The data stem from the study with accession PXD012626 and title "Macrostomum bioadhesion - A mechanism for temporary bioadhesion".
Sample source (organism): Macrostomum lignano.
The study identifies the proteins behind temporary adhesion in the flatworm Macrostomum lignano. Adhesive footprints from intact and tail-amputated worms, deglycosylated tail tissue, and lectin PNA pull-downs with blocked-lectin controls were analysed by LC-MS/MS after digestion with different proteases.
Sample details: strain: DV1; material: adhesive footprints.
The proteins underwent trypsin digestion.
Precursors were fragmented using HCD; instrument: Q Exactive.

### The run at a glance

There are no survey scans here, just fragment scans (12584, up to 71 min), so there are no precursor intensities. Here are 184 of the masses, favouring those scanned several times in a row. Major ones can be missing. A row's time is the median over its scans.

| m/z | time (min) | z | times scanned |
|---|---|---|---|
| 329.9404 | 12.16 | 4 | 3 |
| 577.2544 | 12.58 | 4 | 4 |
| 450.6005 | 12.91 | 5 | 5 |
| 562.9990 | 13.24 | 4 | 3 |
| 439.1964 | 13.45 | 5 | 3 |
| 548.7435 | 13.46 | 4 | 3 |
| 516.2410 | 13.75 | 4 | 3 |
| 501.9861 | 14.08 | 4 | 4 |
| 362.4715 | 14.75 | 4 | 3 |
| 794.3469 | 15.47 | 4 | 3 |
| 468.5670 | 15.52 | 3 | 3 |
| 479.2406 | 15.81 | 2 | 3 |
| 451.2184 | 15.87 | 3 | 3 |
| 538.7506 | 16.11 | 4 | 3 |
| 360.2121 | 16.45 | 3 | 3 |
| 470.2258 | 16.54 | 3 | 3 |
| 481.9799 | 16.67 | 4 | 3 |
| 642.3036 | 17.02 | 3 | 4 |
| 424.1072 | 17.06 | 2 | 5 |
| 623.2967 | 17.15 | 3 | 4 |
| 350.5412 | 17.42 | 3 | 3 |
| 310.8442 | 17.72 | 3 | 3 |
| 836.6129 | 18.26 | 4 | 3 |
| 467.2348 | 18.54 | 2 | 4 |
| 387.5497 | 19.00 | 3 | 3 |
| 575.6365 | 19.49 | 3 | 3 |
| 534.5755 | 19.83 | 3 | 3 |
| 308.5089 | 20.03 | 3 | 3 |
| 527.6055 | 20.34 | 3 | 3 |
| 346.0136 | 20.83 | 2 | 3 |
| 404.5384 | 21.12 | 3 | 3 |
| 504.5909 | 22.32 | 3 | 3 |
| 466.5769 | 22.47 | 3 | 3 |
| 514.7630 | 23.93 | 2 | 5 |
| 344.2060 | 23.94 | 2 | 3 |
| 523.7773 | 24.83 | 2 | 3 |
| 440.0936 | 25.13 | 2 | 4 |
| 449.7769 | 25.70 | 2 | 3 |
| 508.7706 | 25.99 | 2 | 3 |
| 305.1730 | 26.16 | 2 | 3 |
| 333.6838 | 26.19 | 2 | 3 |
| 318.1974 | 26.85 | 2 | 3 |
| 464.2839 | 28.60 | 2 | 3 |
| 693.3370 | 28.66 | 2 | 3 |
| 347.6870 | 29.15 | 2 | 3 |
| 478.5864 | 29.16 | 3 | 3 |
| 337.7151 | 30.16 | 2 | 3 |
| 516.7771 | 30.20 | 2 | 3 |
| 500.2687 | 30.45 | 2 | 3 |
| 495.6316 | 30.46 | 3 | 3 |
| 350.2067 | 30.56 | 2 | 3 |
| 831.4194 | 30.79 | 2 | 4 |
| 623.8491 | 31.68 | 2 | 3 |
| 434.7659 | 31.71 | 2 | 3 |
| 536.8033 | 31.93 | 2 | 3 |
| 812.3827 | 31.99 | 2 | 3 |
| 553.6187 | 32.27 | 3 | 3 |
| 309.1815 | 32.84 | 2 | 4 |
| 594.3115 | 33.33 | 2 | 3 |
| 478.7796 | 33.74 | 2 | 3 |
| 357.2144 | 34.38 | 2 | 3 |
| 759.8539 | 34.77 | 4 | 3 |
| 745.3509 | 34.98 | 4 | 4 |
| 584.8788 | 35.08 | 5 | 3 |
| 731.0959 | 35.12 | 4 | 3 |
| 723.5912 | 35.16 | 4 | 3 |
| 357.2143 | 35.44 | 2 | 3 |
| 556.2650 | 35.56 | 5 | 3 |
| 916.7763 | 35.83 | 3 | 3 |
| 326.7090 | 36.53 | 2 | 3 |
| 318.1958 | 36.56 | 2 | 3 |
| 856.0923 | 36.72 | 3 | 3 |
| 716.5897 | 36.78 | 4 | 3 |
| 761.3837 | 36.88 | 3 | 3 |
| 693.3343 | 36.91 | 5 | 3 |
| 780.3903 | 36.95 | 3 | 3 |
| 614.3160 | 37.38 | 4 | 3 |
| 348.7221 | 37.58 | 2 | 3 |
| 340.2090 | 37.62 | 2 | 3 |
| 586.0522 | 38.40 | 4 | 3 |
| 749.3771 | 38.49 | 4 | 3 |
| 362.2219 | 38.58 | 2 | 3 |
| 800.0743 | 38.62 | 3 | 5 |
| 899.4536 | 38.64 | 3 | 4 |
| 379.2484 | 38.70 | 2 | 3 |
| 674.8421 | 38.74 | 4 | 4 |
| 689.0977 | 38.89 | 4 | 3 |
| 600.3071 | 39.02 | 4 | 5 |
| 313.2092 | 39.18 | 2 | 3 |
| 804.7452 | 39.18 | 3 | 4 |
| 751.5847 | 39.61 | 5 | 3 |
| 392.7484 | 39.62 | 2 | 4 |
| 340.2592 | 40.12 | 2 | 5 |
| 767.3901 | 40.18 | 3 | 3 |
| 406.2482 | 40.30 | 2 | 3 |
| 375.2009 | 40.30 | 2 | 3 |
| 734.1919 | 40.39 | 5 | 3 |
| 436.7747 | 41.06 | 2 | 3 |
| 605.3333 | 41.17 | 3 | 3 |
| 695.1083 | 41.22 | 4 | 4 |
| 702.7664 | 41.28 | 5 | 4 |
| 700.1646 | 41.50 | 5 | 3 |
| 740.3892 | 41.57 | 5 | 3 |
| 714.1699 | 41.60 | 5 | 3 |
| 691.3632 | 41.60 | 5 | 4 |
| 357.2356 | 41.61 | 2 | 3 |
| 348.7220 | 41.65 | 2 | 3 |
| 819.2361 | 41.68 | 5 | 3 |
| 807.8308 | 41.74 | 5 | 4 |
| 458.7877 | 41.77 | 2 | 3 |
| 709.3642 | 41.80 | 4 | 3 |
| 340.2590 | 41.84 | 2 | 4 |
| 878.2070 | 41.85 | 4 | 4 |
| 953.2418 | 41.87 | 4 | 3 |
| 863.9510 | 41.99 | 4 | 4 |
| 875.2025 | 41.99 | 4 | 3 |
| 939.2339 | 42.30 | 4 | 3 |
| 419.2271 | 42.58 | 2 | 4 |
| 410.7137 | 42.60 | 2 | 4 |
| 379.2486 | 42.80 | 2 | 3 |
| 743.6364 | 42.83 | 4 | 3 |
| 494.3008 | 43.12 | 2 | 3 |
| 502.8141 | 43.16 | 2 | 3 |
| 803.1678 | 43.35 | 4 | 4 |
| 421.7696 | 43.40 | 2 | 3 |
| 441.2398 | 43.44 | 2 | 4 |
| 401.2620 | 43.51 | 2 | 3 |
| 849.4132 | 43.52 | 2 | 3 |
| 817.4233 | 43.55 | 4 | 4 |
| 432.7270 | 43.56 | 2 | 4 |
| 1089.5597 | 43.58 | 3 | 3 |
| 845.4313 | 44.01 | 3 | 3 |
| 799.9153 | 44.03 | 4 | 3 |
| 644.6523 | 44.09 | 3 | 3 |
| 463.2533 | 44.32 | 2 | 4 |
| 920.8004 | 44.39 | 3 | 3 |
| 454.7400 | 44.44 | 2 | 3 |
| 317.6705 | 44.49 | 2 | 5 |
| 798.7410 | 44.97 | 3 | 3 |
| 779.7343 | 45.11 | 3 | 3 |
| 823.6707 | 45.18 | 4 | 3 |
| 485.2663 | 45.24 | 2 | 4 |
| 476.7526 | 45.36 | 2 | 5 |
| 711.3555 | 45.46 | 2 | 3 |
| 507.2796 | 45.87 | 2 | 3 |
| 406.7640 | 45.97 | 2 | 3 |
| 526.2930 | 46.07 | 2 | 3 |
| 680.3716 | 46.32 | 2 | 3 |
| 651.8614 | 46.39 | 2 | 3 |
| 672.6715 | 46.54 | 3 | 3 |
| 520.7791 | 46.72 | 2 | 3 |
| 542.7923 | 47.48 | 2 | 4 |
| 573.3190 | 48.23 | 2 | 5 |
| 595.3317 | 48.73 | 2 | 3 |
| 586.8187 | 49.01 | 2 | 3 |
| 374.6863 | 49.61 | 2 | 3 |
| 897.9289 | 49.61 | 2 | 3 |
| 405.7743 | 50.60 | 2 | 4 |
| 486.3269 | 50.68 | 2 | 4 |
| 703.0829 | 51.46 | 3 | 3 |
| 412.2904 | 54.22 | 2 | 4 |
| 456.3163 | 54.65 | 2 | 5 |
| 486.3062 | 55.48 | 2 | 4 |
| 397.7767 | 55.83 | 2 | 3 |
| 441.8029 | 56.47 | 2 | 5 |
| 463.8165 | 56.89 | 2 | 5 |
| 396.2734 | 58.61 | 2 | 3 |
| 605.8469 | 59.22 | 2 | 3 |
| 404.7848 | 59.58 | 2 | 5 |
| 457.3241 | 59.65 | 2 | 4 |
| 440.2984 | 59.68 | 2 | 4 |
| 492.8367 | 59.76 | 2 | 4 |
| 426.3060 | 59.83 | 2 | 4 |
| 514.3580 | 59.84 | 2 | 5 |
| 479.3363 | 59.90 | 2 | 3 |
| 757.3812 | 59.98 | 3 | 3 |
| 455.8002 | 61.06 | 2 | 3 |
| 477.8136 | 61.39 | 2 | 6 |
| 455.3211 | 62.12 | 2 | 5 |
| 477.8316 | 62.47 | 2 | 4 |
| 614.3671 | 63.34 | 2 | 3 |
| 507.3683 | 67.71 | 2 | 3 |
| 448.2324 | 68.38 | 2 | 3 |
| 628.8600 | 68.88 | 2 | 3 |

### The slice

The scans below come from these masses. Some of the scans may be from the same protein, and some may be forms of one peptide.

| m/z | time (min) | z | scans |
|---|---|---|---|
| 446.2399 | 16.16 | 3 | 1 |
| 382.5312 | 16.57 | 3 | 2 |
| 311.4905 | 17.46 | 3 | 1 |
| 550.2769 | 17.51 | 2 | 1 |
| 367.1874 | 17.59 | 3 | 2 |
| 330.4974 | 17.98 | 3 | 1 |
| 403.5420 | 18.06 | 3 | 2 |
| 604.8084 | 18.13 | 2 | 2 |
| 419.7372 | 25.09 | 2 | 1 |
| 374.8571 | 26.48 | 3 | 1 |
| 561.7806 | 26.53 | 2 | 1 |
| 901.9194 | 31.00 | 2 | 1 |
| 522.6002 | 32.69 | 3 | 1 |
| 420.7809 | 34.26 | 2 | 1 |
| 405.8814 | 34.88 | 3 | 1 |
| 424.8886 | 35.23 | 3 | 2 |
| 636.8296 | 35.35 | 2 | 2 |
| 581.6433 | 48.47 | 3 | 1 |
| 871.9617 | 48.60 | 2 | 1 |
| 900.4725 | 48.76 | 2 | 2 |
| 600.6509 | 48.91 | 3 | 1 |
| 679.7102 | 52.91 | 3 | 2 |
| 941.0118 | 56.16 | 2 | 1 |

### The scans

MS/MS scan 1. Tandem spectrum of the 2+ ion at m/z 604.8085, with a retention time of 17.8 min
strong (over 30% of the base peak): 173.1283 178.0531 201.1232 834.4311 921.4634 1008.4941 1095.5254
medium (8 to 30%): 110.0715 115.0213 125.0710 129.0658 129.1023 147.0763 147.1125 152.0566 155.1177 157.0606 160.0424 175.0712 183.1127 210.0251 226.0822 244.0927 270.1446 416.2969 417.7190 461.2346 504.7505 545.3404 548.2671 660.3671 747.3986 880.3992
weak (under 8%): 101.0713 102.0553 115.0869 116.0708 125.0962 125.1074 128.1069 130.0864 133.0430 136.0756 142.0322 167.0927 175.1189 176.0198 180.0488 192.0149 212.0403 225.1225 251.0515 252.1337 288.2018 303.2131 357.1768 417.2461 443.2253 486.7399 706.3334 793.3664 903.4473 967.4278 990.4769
Candidates:
1. LSSSSSDELRK [99%]
Protein: VWFD domain-containing protein (BOX15_Mlig008746g5, A0A267G4B8)
Explained peaks: 102.0553 imm(E), 129.1023 y1-H2O, 130.0864 y1-NH3, 147.0763 int SS-CO, 147.1125 y1, 157.0606 int SS-H2O, 173.1283 a2, 175.0712 int SS, 183.1127 b2-H2O, 201.1232 b2, 270.1446 b3-H2O, 303.2131 y2, 357.1768 b4-H2O, 416.2969 y3, 417.7190 y7²⁺, 461.2346 y8²⁺, 504.7505 y9²⁺, 545.3404 y4, 548.2671 y10²⁺, 660.3671 y5, 747.3986 y6, 834.4311 y7, 903.4473 y8-H2O, 921.4634 y8, 990.4769 y9-H2O, 1008.4941 y9, 1095.5254 y10

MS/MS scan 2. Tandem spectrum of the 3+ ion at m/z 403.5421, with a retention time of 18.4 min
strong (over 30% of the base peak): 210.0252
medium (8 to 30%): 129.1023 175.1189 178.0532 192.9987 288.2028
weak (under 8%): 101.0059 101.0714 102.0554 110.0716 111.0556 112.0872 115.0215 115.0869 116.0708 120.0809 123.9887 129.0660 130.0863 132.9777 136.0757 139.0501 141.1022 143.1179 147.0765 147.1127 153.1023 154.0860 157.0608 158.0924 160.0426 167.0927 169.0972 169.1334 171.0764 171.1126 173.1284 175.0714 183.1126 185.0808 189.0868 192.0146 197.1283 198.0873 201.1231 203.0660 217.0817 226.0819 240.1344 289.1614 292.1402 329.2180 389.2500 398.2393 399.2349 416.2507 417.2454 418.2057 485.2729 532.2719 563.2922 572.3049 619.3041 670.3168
Candidates:
1. KLSSSSSDELR [99%]
Protein: VWFD domain-containing protein (BOX15_Mlig008746g5, A0A267G4B8)
Explained peaks: 102.0554 imm(E), 112.0872 imm(R-NH3), 158.0924 y1-NH3, 175.1189 y1, 288.2028 y2, 329.2180 b3, 398.2393 b4-H2O, 399.2349 y3-H2O, 416.2507 b4, 417.2454 y3, 485.2729 b5-H2O, 532.2719 y4, 572.3049 b6-H2O, 619.3041 y5

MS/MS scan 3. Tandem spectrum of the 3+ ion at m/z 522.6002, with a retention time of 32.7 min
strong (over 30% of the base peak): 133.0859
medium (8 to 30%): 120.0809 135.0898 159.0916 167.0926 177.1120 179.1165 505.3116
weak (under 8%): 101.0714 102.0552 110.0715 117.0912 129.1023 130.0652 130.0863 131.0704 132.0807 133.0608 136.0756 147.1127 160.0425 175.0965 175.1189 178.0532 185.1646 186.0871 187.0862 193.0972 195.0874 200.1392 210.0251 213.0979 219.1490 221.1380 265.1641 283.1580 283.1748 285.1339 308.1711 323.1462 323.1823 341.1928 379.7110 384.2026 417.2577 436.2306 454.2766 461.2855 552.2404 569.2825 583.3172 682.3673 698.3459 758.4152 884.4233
Candidates:
1. VFHGQLWDELH[+57.0215]K [75%]
Protein: VWFD domain-containing protein (BOX15_Mlig008746g5, A0A267G4B8), if the peptide is right
Explained peaks: 101.0714 imm(Q), 102.0552 imm(E), 110.0715 imm(H), 120.0809 imm(F), 129.1023 y1-H2O, 130.0863 y1-NH3, 147.1127 y1, 159.0916 imm(W), 219.1490 a2, 283.1580 y4-H2O²⁺, 323.1823 y2-H2O, 341.1928 y2, 384.2026 b3, 454.2766 y3, 569.2825 b5, 583.3172 y4, 682.3673 b6, 698.3459 y5, 884.4233 y6

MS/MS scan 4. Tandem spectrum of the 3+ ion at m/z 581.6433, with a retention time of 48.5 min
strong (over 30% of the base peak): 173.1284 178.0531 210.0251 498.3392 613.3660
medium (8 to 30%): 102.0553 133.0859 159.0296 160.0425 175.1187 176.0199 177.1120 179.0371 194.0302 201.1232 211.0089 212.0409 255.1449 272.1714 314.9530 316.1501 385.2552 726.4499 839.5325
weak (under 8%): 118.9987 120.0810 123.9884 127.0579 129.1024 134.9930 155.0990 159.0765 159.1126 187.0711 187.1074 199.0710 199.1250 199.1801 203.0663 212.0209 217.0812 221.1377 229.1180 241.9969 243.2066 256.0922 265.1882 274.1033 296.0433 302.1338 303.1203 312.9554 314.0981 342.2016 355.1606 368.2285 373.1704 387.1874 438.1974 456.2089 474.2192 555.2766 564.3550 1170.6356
Candidates:
1. SLDASVDSELLDILPR [99%]
Protein: VWFD domain-containing protein (BOX15_Mlig008746g5, A0A267G4B8)
Explained peaks: 102.0553 imm(E), 159.0765 int AS, 159.1126 int SV-CO, 173.1284 a2, 175.1187 y1, 187.0711 int DA, 187.1074 int SV, 199.0710 int SE-H2O, 201.1232 b2, 203.0663 int DS, 217.0812 int SE, 229.1180 int LD, 255.1449 y2-NH3, 256.0922 int DAS-H2O, 272.1714 y2, 274.1033 int DAS, 302.1338 int SVD, 316.1501 b3, 342.2016 int LLD, 368.2285 y3-NH3, 373.1704 int DASV, 385.2552 y3, 387.1874 b4, 456.2089 b5-H2O, 474.2192 b5, 498.3392 y4, 555.2766 b6-H2O, 613.3660 y5, 726.4499 y6, 839.5325 y7, 1170.6356 y10

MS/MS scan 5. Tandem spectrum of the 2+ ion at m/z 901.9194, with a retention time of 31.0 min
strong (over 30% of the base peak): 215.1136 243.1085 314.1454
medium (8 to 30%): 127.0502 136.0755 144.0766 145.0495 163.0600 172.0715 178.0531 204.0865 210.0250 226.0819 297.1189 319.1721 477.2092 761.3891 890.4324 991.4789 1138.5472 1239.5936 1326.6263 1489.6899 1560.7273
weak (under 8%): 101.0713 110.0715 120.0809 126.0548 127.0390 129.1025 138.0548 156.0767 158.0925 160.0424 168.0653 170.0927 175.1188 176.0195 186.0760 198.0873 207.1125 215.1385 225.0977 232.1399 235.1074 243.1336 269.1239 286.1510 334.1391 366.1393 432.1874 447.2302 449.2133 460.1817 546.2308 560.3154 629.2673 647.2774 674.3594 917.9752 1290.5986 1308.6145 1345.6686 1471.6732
Candidates:
1. [+57.0215]-NAAYSTFTESNIQSGR [85%]
Protein: VWFD domain-containing protein (BOX15_Mlig008746g5, A0A267G4B8)
Explained peaks: 101.0713 imm(Q), 120.0809 imm(F), 136.0755 imm(Y), 144.0766 a1, 158.0925 y1-NH3, 172.0715 b1, 175.1188 y1, 207.1125 int AY-CO, 215.1136 a2, 225.0977 b2-H2O, 226.0819 b2-NH3, 232.1399 y2, 235.1074 int AY, 243.1085 b2, 286.1510 a3, 297.1189 b3-NH3, 314.1454 b3, 319.1721 y3, 447.2302 y4, 449.2133 a4, 460.1817 b4-NH3, 477.2092 b4, 546.2308 b5-H2O, 560.3154 y5, 647.2774 b6-H2O, 674.3594 y6, 761.3891 y7, 890.4324 y8, 991.4789 y9, 1138.5472 y10, 1239.5936 y11, 1308.6145 y12-H2O, 1326.6263 y12, 1471.6732 y13-H2O, 1489.6899 y13, 1560.7273 y14

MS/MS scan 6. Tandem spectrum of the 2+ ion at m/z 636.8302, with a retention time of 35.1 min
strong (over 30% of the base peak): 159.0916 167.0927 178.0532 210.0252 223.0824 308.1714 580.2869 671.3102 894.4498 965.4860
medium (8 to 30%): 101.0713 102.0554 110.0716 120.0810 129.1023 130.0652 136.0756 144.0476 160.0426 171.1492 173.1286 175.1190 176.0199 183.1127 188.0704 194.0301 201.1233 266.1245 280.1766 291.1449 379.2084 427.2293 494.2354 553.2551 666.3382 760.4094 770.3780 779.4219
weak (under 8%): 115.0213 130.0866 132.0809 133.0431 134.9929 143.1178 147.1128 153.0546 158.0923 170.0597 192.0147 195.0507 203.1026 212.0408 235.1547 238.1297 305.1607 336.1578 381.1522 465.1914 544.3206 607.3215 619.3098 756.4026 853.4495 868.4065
Candidates:
1. IH[+57.0215]ADLIAC[+57.0215]FR [75%]
Protein: VWFD domain-containing protein (BOX15_Mlig008746g5, A0A267G4B8), if the peptide is right
Explained peaks: 110.0716 imm(H), 120.0810 imm(F), 133.0431 imm(C(cam)), 158.0923 y1-NH3, 175.1190 y1, 280.1766 a2, 305.1607 y2-NH3, 308.1714 b2, 379.2084 b3, 381.1522 int H[+57.0215]AD, 465.1914 y3-NH3, 494.2354 b4, 553.2551 y4, 580.2869 y9²⁺, 607.3215 b5, 666.3382 y5, 779.4219 y6, 894.4498 y7, 965.4860 y8

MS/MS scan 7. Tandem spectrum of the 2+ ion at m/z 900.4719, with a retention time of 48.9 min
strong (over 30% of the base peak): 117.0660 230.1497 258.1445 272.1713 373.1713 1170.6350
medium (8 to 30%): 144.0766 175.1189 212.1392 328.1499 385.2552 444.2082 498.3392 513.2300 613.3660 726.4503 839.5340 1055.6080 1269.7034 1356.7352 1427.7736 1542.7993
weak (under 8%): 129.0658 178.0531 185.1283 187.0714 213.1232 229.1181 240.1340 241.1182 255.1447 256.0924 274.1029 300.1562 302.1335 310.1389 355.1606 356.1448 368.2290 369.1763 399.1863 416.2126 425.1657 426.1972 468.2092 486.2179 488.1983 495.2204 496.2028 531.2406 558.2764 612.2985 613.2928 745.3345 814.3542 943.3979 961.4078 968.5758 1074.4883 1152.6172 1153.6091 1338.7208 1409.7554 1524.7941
Against scan 4, this peptide measures about 57.02 Da heavier. Shared peaks include scan 4's y1, y2, y3, y4, y5, y6, y7 and y10. Shifted by that mass: that scan's b2 to 258.1445, b3 to 373.1713, b4 to 444.2082, b5 to 531.2406.
Candidates:
1. [+57.0215]-SLDASVDSELLDILPR [55%]
Protein: VWFD domain-containing protein (BOX15_Mlig008746g5, A0A267G4B8), if the peptide is right
Explained peaks: 117.0660 a1, 175.1189 y1, 187.0714 int DA, 229.1181 int LD, 230.1497 a2, 240.1340 b2-H2O, 255.1447 y2-NH3, 256.0924 int DAS-H2O, 258.1445 b2, 272.1713 y2, 274.1029 int DAS, 300.1562 int LDA, 302.1335 int SVD, 355.1606 b3-H2O, 368.2290 y3-NH3, 373.1713 b3, 385.2552 y3, 416.2126 a4, 426.1972 b4-H2O, 444.2082 b4, 498.3392 y4, 513.2300 b5-H2O, 531.2406 b5, 612.2985 b6-H2O, 613.3660 y5, 726.4503 y6, 745.3345 b7, 814.3542 b8-H2O, 839.5340 y7, 943.3979 b9-H2O, 961.4078 b9, 968.5758 y8, 1055.6080 y9, 1074.4883 b10, 1152.6172 y10-H2O, 1153.6091 y10-NH3, 1170.6350 y10, 1269.7034 y11, 1338.7208 y12-H2O, 1356.7352 y12, 1409.7554 y13-H2O, 1427.7736 y13, 1524.7941 y14-H2O, 1542.7993 y14

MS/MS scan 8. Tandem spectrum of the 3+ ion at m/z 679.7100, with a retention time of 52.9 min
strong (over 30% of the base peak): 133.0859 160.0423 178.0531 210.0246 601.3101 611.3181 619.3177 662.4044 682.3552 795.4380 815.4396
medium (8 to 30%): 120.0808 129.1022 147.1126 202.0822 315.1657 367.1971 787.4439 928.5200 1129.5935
Candidates:
1. RLDFSPVLSNLLAPFGYK [99%]
Protein: VWFD domain-containing protein (BOX15_Mlig008746g5, A0A267G4B8)
Explained peaks: 120.0808 imm(F), 129.1022 y1-H2O, 147.1126 y1, 202.0822 int SN, 315.1657 int LSN, 367.1971 y3, 601.3101 b5-H2O, 611.3181 y5, 619.3177 b5, 682.3552 y6, 787.4439 a7, 795.4380 y7, 815.4396 b7, 928.5200 b8, 1129.5935 b10

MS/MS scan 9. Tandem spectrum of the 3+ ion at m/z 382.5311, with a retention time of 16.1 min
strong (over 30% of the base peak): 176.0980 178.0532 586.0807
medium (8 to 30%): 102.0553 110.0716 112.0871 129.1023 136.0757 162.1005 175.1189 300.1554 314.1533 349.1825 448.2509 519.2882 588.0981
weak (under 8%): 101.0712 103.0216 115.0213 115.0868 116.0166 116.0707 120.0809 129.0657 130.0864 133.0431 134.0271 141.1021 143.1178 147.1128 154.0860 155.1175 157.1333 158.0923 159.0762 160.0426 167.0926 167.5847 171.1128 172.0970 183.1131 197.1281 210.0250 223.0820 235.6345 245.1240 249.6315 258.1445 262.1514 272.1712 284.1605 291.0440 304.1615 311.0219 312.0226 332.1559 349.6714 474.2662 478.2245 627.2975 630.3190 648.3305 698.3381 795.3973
Candidates:
1. [+57.0215]-RHFEAVSSR [50%]
2. RH[+57.0215]FEAVSSR [25%]
Protein: VWFD domain-containing protein (BOX15_Mlig008746g5, A0A267G4B8), if the peptide is right
Explained peaks (best match): 102.0553 imm(E), 110.0716 imm(H), 112.0871 imm(R-NH3), 120.0809 imm(F), 143.1178 int AV-CO, 158.0923 y1-NH3, 167.0926 b2-H2O²⁺, 167.5847 b2-NH3²⁺, 171.1128 int AV, 175.1189 y1, 176.0980 b2²⁺, 245.1240 y2-NH3, 249.6315 b3²⁺, 258.1445 int AVS, 262.1514 y2, 300.1554 int EAV, 314.1533 b4²⁺, 332.1559 y3-NH3, 349.1825 y3, 349.6714 b5²⁺, 448.2509 y4, 519.2882 y5, 627.2975 b4, 630.3190 y6-H2O, 648.3305 y6, 698.3381 b5, 795.3973 y7

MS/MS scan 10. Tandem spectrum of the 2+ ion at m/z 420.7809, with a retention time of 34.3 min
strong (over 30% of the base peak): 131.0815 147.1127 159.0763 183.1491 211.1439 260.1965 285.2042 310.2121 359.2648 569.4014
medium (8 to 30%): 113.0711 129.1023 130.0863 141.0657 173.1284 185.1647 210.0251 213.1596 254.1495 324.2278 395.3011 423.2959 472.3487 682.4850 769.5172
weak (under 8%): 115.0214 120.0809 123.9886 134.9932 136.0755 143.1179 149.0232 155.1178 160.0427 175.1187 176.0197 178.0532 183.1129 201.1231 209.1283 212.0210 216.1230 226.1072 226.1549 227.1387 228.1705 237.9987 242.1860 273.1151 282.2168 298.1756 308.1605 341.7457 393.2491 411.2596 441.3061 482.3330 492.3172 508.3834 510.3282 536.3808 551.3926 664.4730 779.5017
Candidates:
1. ASLPIVIK [99%]
Protein: VWFD domain-containing protein (BOX15_Mlig008746g5, A0A267G4B8)
Explained peaks: 129.1023 y1-H2O, 130.0863 y1-NH3, 131.0815 a2, 141.0657 b2-H2O, 147.1127 y1, 159.0763 b2, 173.1284 int SL-CO, 183.1129 int SL-H2O, 183.1491 int LP-CO, 185.1647 int IV-CO, 201.1231 int SL, 211.1439 int LP, 213.1596 int IV, 242.1860 y2-H2O, 254.1495 b3-H2O, 260.1965 y2, 285.2042 y5²⁺, 298.1756 int SLP, 310.2121 int PIV, 324.2278 int LPI, 341.7457 y6²⁺, 359.2648 y3, 411.2596 int SLPI, 423.2959 int LPIV, 472.3487 y4, 569.4014 y5, 682.4850 y6, 769.5172 y7

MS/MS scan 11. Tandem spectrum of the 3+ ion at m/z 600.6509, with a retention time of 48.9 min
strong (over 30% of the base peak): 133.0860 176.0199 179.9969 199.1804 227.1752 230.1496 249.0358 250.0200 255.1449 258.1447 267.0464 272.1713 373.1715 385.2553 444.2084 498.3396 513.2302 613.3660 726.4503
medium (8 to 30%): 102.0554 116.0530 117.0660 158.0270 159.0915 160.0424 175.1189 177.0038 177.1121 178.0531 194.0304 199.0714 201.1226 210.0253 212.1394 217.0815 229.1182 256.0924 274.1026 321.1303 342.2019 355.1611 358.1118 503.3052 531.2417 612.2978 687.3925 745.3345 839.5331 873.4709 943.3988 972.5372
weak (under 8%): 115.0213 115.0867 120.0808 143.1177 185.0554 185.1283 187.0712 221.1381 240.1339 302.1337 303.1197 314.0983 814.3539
Compared with scan 4, the neutral mass is about 57.02 Da heavier. The peaks in common include scan 4's y1, y2, y3, y4, y5, y6 and y7. Shifted by that mass: that scan's b2 to 258.1447, b3 to 373.1715, b4 to 444.2084, b5 to 531.2417.
Candidates:
1. [+57.0215]-SLDASVDSELLDILPR [60%]
Protein: VWFD domain-containing protein (BOX15_Mlig008746g5, A0A267G4B8), if the peptide is right
Explained peaks: 102.0554 imm(E), 117.0660 a1, 175.1189 y1, 187.0712 int DA, 199.0714 int SE-H2O, 199.1804 int LL-CO, 201.1226 int LD-CO, 217.0815 int SE, 227.1752 int LL, 229.1182 int LD, 230.1496 a2, 240.1339 b2-H2O, 255.1449 y2-NH3, 256.0924 int DAS-H2O, 258.1447 b2, 272.1713 y2, 274.1026 int DAS, 302.1337 int SVD, 342.2019 int LLD, 355.1611 b3-H2O, 373.1715 b3, 385.2553 y3, 444.2084 b4, 498.3396 y4, 513.2302 b5-H2O, 531.2417 b5, 612.2978 b6-H2O, 613.3660 y5, 726.4503 y6, 745.3345 b7, 814.3539 b8-H2O, 839.5331 y7, 943.3988 b9-H2O

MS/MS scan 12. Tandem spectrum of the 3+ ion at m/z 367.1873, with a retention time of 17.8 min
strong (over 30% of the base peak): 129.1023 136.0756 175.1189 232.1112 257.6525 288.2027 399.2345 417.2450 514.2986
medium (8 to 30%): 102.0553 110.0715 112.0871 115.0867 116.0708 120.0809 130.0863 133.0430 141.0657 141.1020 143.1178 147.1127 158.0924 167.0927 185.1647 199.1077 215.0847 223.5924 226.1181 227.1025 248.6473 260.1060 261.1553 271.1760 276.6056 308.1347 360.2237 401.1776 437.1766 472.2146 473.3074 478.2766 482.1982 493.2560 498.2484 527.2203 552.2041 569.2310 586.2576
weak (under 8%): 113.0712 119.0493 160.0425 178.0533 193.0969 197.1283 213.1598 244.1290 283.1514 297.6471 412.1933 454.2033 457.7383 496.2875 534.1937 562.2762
Candidates:
1. NAREDPELR [99%]
Protein: VWFD domain-containing protein (BOX15_Mlig008746g5, A0A267G4B8)
Explained peaks: 102.0553 imm(E), 112.0871 imm(R-NH3), 158.0924 a2, 175.1189 y1, 199.1077 int PE-CO, 227.1025 int PE, 248.6473 y4-H2O²⁺, 257.6525 y4²⁺, 271.1760 y2-NH3, 288.2027 y2, 399.2345 y3-H2O, 401.1776 int RED, 417.2450 y3, 454.2033 b4-NH3, 457.7383 y7²⁺, 472.2146 int ARED, 493.2560 y8²⁺, 496.2875 y4-H2O, 514.2986 y4, 569.2310 b5-NH3, 586.2576 b5

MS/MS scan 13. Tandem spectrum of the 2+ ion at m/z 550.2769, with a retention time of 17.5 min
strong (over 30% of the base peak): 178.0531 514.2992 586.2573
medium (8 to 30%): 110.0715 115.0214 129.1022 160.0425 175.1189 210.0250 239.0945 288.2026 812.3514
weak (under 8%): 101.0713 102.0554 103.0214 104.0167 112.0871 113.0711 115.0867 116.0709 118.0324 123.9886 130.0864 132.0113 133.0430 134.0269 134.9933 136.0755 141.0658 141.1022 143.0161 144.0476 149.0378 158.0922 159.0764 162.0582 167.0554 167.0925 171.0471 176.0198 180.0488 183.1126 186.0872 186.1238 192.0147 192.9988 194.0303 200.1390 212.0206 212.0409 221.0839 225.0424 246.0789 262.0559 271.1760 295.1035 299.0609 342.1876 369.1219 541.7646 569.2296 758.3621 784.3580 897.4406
Same neutral mass as scan 12, at another charge and at about the same time. The peaks in common include that scan's b5, y1, y2 and y4.
Candidates:
1. NAREDPELR [98%]
Protein: VWFD domain-containing protein (BOX15_Mlig008746g5, A0A267G4B8)
Explained peaks: 102.0554 imm(E), 112.0871 imm(R-NH3), 158.0922 a2, 175.1189 y1, 186.0872 b2, 271.1760 y2-NH3, 288.2026 y2, 342.1876 b3, 514.2992 y4, 541.7646 precursor-NH3²⁺, 569.2296 b5-NH3, 586.2573 b5, 758.3621 y6, 784.3580 a7, 812.3514 b7, 897.4406 y7-NH3

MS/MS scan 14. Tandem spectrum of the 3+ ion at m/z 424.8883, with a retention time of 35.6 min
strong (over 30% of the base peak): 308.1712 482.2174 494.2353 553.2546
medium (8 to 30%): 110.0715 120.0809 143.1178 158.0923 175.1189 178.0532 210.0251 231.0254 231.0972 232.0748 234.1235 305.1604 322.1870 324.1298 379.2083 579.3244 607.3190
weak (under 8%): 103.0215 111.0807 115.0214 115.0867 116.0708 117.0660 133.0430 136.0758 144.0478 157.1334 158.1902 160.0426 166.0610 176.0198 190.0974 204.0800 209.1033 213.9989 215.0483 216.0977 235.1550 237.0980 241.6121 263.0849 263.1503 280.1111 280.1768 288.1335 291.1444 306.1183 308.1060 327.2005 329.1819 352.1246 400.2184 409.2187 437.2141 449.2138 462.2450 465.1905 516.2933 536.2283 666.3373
Candidates:
1. [+57.0215]-IHADLIAC[+57.0215]FR [45%]
2. IH[+57.0215]ADLIAC[+57.0215]FR [30%]
Protein: VWFD domain-containing protein (BOX15_Mlig008746g5, A0A267G4B8), if the peptide is right
Explained peaks (best match): 110.0715 imm(H), 120.0809 imm(F), 133.0430 imm(C(cam)), 143.1178 a1, 158.0923 y1-NH3, 175.1189 y1, 204.0800 int AC[+57.0215]-CO, 209.1033 int HA, 232.0748 int AC[+57.0215], 241.6121 y3²⁺, 280.1111 int C[+57.0215]F-CO, 280.1768 a2, 305.1604 y2-NH3, 308.1060 int C[+57.0215]F, 308.1712 b2, 322.1870 y2, 324.1298 int HAD, 379.2083 b3, 437.2141 int HADL, 465.1905 y3-NH3, 482.2174 y3, 494.2353 b4, 536.2283 y4-NH3, 553.2546 y4, 579.3244 a5, 607.3190 b5, 666.3373 y5

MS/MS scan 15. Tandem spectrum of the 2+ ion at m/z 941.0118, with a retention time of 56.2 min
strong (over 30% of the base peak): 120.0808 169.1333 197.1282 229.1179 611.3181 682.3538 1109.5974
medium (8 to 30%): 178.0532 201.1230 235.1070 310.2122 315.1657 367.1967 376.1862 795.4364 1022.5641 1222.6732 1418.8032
Against scan 8, this peptide measures about 156.10 Da lighter. Recurring here: that scan's y3, y5, y6 and y7.
Candidates:
1. LDFSPVLSNLLAPFGYK [99%]
Protein: VWFD domain-containing protein (BOX15_Mlig008746g5, A0A267G4B8)
Explained peaks: 120.0808 imm(F), 169.1333 int PV-CO, 197.1282 int PV, 201.1230 a2, 229.1179 b2, 235.1070 int FS, 310.2122 int PVL, 315.1657 int LSN, 367.1967 y3, 376.1862 b3, 611.3181 y5, 682.3538 y6, 795.4364 y7, 1022.5641 y9, 1109.5974 y10, 1222.6732 y11, 1418.8032 y13

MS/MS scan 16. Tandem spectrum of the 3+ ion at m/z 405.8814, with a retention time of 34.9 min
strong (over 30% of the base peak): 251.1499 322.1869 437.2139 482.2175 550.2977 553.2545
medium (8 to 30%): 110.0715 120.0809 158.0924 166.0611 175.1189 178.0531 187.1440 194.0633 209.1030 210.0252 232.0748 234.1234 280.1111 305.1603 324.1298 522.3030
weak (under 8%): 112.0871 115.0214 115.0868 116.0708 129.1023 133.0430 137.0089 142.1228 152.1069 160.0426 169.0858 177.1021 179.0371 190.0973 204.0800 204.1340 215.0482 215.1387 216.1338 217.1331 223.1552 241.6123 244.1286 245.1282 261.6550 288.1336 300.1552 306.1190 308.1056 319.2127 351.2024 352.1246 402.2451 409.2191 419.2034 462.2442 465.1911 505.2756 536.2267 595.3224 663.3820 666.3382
Candidates:
1. IHADLIAC[+57.0215]FR [99%]
Protein: VWFD domain-containing protein (BOX15_Mlig008746g5, A0A267G4B8)
Explained peaks: 110.0715 imm(H), 112.0871 imm(R-NH3), 120.0809 imm(F), 133.0430 imm(C(cam)), 158.0924 y1-NH3, 175.1189 y1, 204.0800 int AC[+57.0215]-CO, 209.1030 int HA, 223.1552 a2, 232.0748 int AC[+57.0215], 241.6123 y3²⁺, 251.1499 b2, 280.1111 int C[+57.0215]F-CO, 300.1552 int ADL, 305.1603 y2-NH3, 308.1056 int C[+57.0215]F, 322.1869 b3, 324.1298 int HAD, 409.2191 a4, 419.2034 b4-H2O, 437.2139 b4, 465.1911 y3-NH3, 482.2175 y3, 522.3030 a5, 536.2267 y4-NH3, 550.2977 b5, 553.2545 y4, 663.3820 b6, 666.3382 y5

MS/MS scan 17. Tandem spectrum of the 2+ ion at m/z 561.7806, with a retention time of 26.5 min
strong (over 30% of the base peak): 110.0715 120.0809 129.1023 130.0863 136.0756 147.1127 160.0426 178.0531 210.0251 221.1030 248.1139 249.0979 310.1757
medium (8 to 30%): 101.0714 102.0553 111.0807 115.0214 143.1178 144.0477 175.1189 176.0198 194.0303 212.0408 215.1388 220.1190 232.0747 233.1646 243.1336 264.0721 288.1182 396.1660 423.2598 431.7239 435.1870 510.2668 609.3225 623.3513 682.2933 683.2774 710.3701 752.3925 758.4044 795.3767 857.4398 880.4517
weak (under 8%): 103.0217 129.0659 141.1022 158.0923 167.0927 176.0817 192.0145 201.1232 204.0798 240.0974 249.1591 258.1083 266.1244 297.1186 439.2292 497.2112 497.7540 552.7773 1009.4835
Candidates:
1. QHFTADLYK [99%]
Protein: VWFD domain-containing protein (BOX15_Mlig008746g5, A0A267G4B8)
Explained peaks: 101.0714 a1, 110.0715 imm(H), 120.0809 imm(F), 129.1023 y1-H2O, 130.0863 y1-NH3, 136.0756 imm(Y), 147.1127 y1, 248.1139 b2-H2O, 249.0979 b2-NH3, 266.1244 b2, 288.1182 int TAD, 310.1757 y2, 396.1660 b3-NH3, 423.2598 y3, 435.1870 int FTAD, 497.2112 b4-NH3, 497.7540 y8²⁺, 552.7773 precursor-H2O²⁺, 609.3225 y5, 682.2933 b6-H2O, 683.2774 b6-NH3, 710.3701 y6, 795.3767 b7-H2O, 857.4398 y7

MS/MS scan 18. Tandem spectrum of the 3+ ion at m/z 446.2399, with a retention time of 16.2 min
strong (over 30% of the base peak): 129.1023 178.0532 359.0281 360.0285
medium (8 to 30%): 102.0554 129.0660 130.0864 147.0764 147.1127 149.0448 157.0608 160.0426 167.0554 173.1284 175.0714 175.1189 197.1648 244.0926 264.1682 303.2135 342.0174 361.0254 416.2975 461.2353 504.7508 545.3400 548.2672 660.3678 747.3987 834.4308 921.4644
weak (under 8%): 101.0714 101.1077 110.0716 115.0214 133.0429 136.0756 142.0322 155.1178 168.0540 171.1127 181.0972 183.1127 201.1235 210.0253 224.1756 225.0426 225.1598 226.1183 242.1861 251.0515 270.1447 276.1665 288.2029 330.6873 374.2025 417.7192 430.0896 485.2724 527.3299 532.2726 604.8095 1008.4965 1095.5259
Against scan 2, the neutral mass is about 128.09 Da heavier. Shifted by that mass: that scan's y1 to 303.2135 (y2 here), y2 to 416.2975 (y3 here), y3 to 545.3400 (y4 here), y4 to 660.3678 (y5 here), y5 to 747.3987 (y6 here).
Candidates:
1. KLSSSSSDELRK [99%]
Protein: VWFD domain-containing protein (BOX15_Mlig008746g5, A0A267G4B8)
Explained peaks: 101.1077 a1, 102.0554 imm(E), 129.1023 y1-H2O, 130.0864 y1-NH3, 147.1127 y1, 224.1756 b2-H2O, 225.1598 b2-NH3, 242.1861 b2, 264.1682 y4-H2O²⁺, 303.2135 y2, 330.6873 y5²⁺, 374.2025 y6²⁺, 416.2975 y3, 417.7192 y7²⁺, 461.2353 y8²⁺, 485.2724 b5-H2O, 504.7508 y9²⁺, 527.3299 y4-H2O, 545.3400 y4, 548.2672 y10²⁺, 604.8095 y11²⁺, 660.3678 y5, 747.3987 y6, 834.4308 y7, 921.4644 y8, 1008.4965 y9, 1095.5259 y10

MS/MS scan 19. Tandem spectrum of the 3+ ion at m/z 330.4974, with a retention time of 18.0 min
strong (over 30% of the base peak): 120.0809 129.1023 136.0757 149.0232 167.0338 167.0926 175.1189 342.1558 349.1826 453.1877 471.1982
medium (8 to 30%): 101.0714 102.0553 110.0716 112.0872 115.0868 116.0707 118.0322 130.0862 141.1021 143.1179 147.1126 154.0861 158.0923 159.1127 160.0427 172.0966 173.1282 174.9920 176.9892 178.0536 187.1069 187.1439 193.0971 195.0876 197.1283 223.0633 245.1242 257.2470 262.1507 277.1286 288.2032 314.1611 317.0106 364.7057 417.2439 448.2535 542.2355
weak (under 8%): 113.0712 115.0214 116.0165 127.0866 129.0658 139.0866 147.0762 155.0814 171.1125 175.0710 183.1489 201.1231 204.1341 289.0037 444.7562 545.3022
Candidates:
1. H[+57.0215]FEAVSSR [65%]
2. [+57.0215]-HFEAVSSR [25%]
Protein: VWFD domain-containing protein (BOX15_Mlig008746g5, A0A267G4B8)
Explained peaks (best match): 102.0553 imm(E), 110.0716 imm(H), 112.0872 imm(R-NH3), 120.0809 imm(F), 143.1179 int AV-CO, 147.0762 int SS-CO, 158.0923 y1-NH3, 159.1127 int VS-CO, 167.0926 a1, 171.1125 int AV, 175.0710 int SS, 175.1189 y1, 187.1069 int VS, 245.1242 y2-NH3, 262.1507 y2, 314.1611 a2, 342.1558 b2, 349.1826 y3, 448.2535 y4, 453.1877 b3-H2O, 471.1982 b3, 542.2355 b4

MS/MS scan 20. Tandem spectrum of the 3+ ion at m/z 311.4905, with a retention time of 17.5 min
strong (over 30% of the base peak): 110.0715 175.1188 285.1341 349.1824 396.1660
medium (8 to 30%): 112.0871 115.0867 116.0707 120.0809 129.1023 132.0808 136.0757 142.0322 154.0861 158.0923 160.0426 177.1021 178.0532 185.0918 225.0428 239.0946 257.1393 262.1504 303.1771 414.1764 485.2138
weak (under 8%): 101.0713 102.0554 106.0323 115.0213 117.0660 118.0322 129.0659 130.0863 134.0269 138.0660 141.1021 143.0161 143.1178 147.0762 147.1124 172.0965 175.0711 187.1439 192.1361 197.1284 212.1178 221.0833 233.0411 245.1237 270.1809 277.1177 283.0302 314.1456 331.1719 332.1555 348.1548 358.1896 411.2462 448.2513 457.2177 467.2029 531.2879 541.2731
Candidates:
1. HFEAVSSR [99%]
Protein: VWFD domain-containing protein (BOX15_Mlig008746g5, A0A267G4B8)
Explained peaks: 102.0554 imm(E), 110.0715 imm(H), 112.0871 imm(R-NH3), 120.0809 imm(F), 147.0762 int SS-CO, 158.0923 y1-NH3, 175.0711 int SS, 175.1188 y1, 245.1237 y2-NH3, 257.1393 a2, 262.1504 y2, 277.1177 int FE, 285.1341 b2, 331.1719 y3-H2O, 332.1555 y3-NH3, 348.1548 int FEA, 349.1824 y3, 396.1660 b3-H2O, 414.1764 b3, 448.2513 y4, 457.2177 a4, 467.2029 b4-H2O, 485.2138 b4

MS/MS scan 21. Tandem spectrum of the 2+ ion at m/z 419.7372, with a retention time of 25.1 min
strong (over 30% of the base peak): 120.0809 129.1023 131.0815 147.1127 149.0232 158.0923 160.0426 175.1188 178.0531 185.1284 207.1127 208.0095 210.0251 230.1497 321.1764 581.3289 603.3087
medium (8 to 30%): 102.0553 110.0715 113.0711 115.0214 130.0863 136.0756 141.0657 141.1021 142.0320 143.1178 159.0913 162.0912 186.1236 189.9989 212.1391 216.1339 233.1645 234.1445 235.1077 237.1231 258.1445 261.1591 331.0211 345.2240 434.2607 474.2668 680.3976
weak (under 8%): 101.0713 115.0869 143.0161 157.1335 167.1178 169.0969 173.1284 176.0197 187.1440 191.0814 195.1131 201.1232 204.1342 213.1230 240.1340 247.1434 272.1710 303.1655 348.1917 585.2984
Candidates:
1. [+57.0215]-TVFISSK [85%]
Protein: VWFD domain-containing protein (BOX15_Mlig008746g5, A0A267G4B8)
Explained peaks: 120.0809 imm(F), 129.1023 y1-H2O, 130.0863 y1-NH3, 131.0815 a1, 147.1127 y1, 216.1339 y2-H2O, 230.1497 a2, 234.1445 y2, 240.1340 b2-H2O, 258.1445 b2, 303.1655 y3-H2O, 321.1764 y3, 348.1917 int FIS, 434.2607 y4, 581.3289 y5, 680.3976 y6

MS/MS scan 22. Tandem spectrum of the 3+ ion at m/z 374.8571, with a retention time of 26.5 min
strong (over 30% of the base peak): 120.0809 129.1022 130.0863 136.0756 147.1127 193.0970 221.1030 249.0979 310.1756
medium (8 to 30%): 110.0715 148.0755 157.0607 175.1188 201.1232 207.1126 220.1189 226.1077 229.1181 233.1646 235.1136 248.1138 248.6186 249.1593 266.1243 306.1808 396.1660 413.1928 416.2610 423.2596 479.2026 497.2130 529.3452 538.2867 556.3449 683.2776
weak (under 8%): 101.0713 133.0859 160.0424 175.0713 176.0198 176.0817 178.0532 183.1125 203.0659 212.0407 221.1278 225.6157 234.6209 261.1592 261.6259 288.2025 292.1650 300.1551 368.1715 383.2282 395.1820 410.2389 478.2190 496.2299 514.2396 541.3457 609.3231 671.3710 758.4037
The same neutral mass as scan 17, at another charge and at about the same time. The peaks in common include that scan's b2, y1, y2, y3 and y5.
Candidates:
1. QHFTADLYK [99%]
Protein: VWFD domain-containing protein (BOX15_Mlig008746g5, A0A267G4B8)
Explained peaks: 101.0713 a1, 110.0715 imm(H), 120.0809 imm(F), 129.1022 y1-H2O, 130.0863 y1-NH3, 136.0756 imm(Y), 147.1127 y1, 201.1232 int DL-CO, 229.1181 int DL, 248.1138 b2-H2O, 248.6186 b4-H2O²⁺, 249.0979 b2-NH3, 266.1243 b2, 292.1650 y2-H2O, 300.1551 int ADL, 310.1756 y2, 395.1820 b3-H2O, 396.1660 b3-NH3, 413.1928 b3, 423.2596 y3, 496.2299 b4-H2O, 497.2130 b4-NH3, 514.2396 b4, 538.2867 y4, 609.3231 y5, 683.2776 b6-NH3

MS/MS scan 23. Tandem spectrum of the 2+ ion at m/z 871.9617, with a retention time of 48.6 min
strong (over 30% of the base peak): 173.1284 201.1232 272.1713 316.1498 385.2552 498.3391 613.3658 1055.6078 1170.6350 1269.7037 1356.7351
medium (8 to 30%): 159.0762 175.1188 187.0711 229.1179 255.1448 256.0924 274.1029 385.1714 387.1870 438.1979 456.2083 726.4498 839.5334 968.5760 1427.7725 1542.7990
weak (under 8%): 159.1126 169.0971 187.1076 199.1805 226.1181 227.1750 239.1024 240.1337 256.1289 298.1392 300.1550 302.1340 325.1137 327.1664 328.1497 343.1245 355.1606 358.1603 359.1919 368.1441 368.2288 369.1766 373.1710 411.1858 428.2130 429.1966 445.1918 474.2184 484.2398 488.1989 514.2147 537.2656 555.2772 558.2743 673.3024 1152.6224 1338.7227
Same neutral mass as scan 4, in a different charge state and at about the same time. Shared peaks include scan 4's y1, y2, y3, y4, y5, y6, y7 and y10.
Candidates:
1. SLDASVDSELLDILPR [99%]
Protein: VWFD domain-containing protein (BOX15_Mlig008746g5, A0A267G4B8)
Explained peaks: 159.0762 int AS, 159.1126 int SV-CO, 169.0971 int SV-H2O, 173.1284 a2, 175.1188 y1, 187.0711 int DA, 187.1076 int SV, 199.1805 int LL-CO, 201.1232 b2, 227.1750 int LL, 229.1179 int LD, 255.1448 y2-NH3, 256.0924 int DAS-H2O, 272.1713 y2, 274.1029 int DAS, 298.1392 b3-H2O, 300.1550 int LDA, 302.1340 int SVD, 316.1498 b3, 359.1919 a4, 368.2288 y3-NH3, 369.1766 b4-H2O, 373.1710 int DASV, 385.2552 y3, 387.1870 b4, 445.1918 int DSEL, 456.2083 b5-H2O, 474.2184 b5, 498.3391 y4, 555.2772 b6-H2O, 613.3658 y5, 726.4498 y6, 839.5334 y7, 968.5760 y8, 1055.6078 y9, 1152.6224 y10-H2O, 1170.6350 y10, 1269.7037 y11, 1338.7227 y12-H2O, 1356.7351 y12, 1427.7725 y13, 1542.7990 y14

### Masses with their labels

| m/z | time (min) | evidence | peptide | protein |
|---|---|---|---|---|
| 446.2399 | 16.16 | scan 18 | KLSSSSSDELRK | VWFD domain-containing protein (A0A267G4B8) |
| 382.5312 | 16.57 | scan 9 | [+57.0215]-RHFEAVSSR (only a guess) | VWFD domain-containing protein (A0A267G4B8), if the peptide is right |
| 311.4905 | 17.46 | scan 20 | HFEAVSSR | VWFD domain-containing protein (A0A267G4B8) |
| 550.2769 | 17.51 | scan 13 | NAREDPELR | VWFD domain-containing protein (A0A267G4B8) |
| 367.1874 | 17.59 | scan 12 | NAREDPELR | VWFD domain-containing protein (A0A267G4B8) |
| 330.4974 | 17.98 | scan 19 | H[+57.0215]FEAVSSR (site uncertain) | VWFD domain-containing protein (A0A267G4B8) |
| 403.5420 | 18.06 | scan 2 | KLSSSSSDELR | VWFD domain-containing protein (A0A267G4B8) |
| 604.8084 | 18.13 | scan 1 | LSSSSSDELRK | VWFD domain-containing protein (A0A267G4B8) |
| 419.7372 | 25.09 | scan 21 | [+57.0215]-TVFISSK | VWFD domain-containing protein (A0A267G4B8) |
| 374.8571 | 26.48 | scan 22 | QHFTADLYK | VWFD domain-containing protein (A0A267G4B8) |
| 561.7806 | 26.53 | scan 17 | QHFTADLYK | VWFD domain-containing protein (A0A267G4B8) |
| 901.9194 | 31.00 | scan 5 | [+57.0215]-NAAYSTFTESNIQSGR | VWFD domain-containing protein (A0A267G4B8) |
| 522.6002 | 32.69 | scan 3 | VFHGQLWDELH[+57.0215]K (uncertain) | VWFD domain-containing protein (A0A267G4B8), if the peptide is right |
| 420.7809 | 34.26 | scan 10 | ASLPIVIK | VWFD domain-containing protein (A0A267G4B8) |
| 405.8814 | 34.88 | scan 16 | IHADLIAC[+57.0215]FR | VWFD domain-containing protein (A0A267G4B8) |
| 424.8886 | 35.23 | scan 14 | [+57.0215]-IHADLIAC[+57.0215]FR (only a guess) | VWFD domain-containing protein (A0A267G4B8), if the peptide is right |
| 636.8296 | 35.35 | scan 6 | IH[+57.0215]ADLIAC[+57.0215]FR (uncertain) | VWFD domain-containing protein (A0A267G4B8), if the peptide is right |
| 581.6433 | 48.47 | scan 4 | SLDASVDSELLDILPR | VWFD domain-containing protein (A0A267G4B8) |
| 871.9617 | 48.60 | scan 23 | SLDASVDSELLDILPR | VWFD domain-containing protein (A0A267G4B8) |
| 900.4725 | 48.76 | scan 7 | [+57.0215]-SLDASVDSELLDILPR (uncertain) | VWFD domain-containing protein (A0A267G4B8), if the peptide is right |
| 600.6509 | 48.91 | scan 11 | [+57.0215]-SLDASVDSELLDILPR (uncertain) | VWFD domain-containing protein (A0A267G4B8), if the peptide is right |
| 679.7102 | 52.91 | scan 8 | RLDFSPVLSNLLAPFGYK | VWFD domain-containing protein (A0A267G4B8) |
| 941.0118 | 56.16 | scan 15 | LDFSPVLSNLLAPFGYK | VWFD domain-containing protein (A0A267G4B8) |

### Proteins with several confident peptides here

- Scans 1, 2, 4, 5, 8, 10, 12, 13, 15, 16, 17, 18, 19, 20, 21, 22 and 23: 13 peptides of VWFD domain-containing protein (BOX15_Mlig008746g5, A0A267G4B8). These scans cover residues 705-731, 896-911, 938-949, 1017-1024, 1088-1103, 1123-1140, 1147-1155 and 1182-1188 of its 2152 residues. Scans 3, 6, 7, 9, 11 and 14 may belong here too.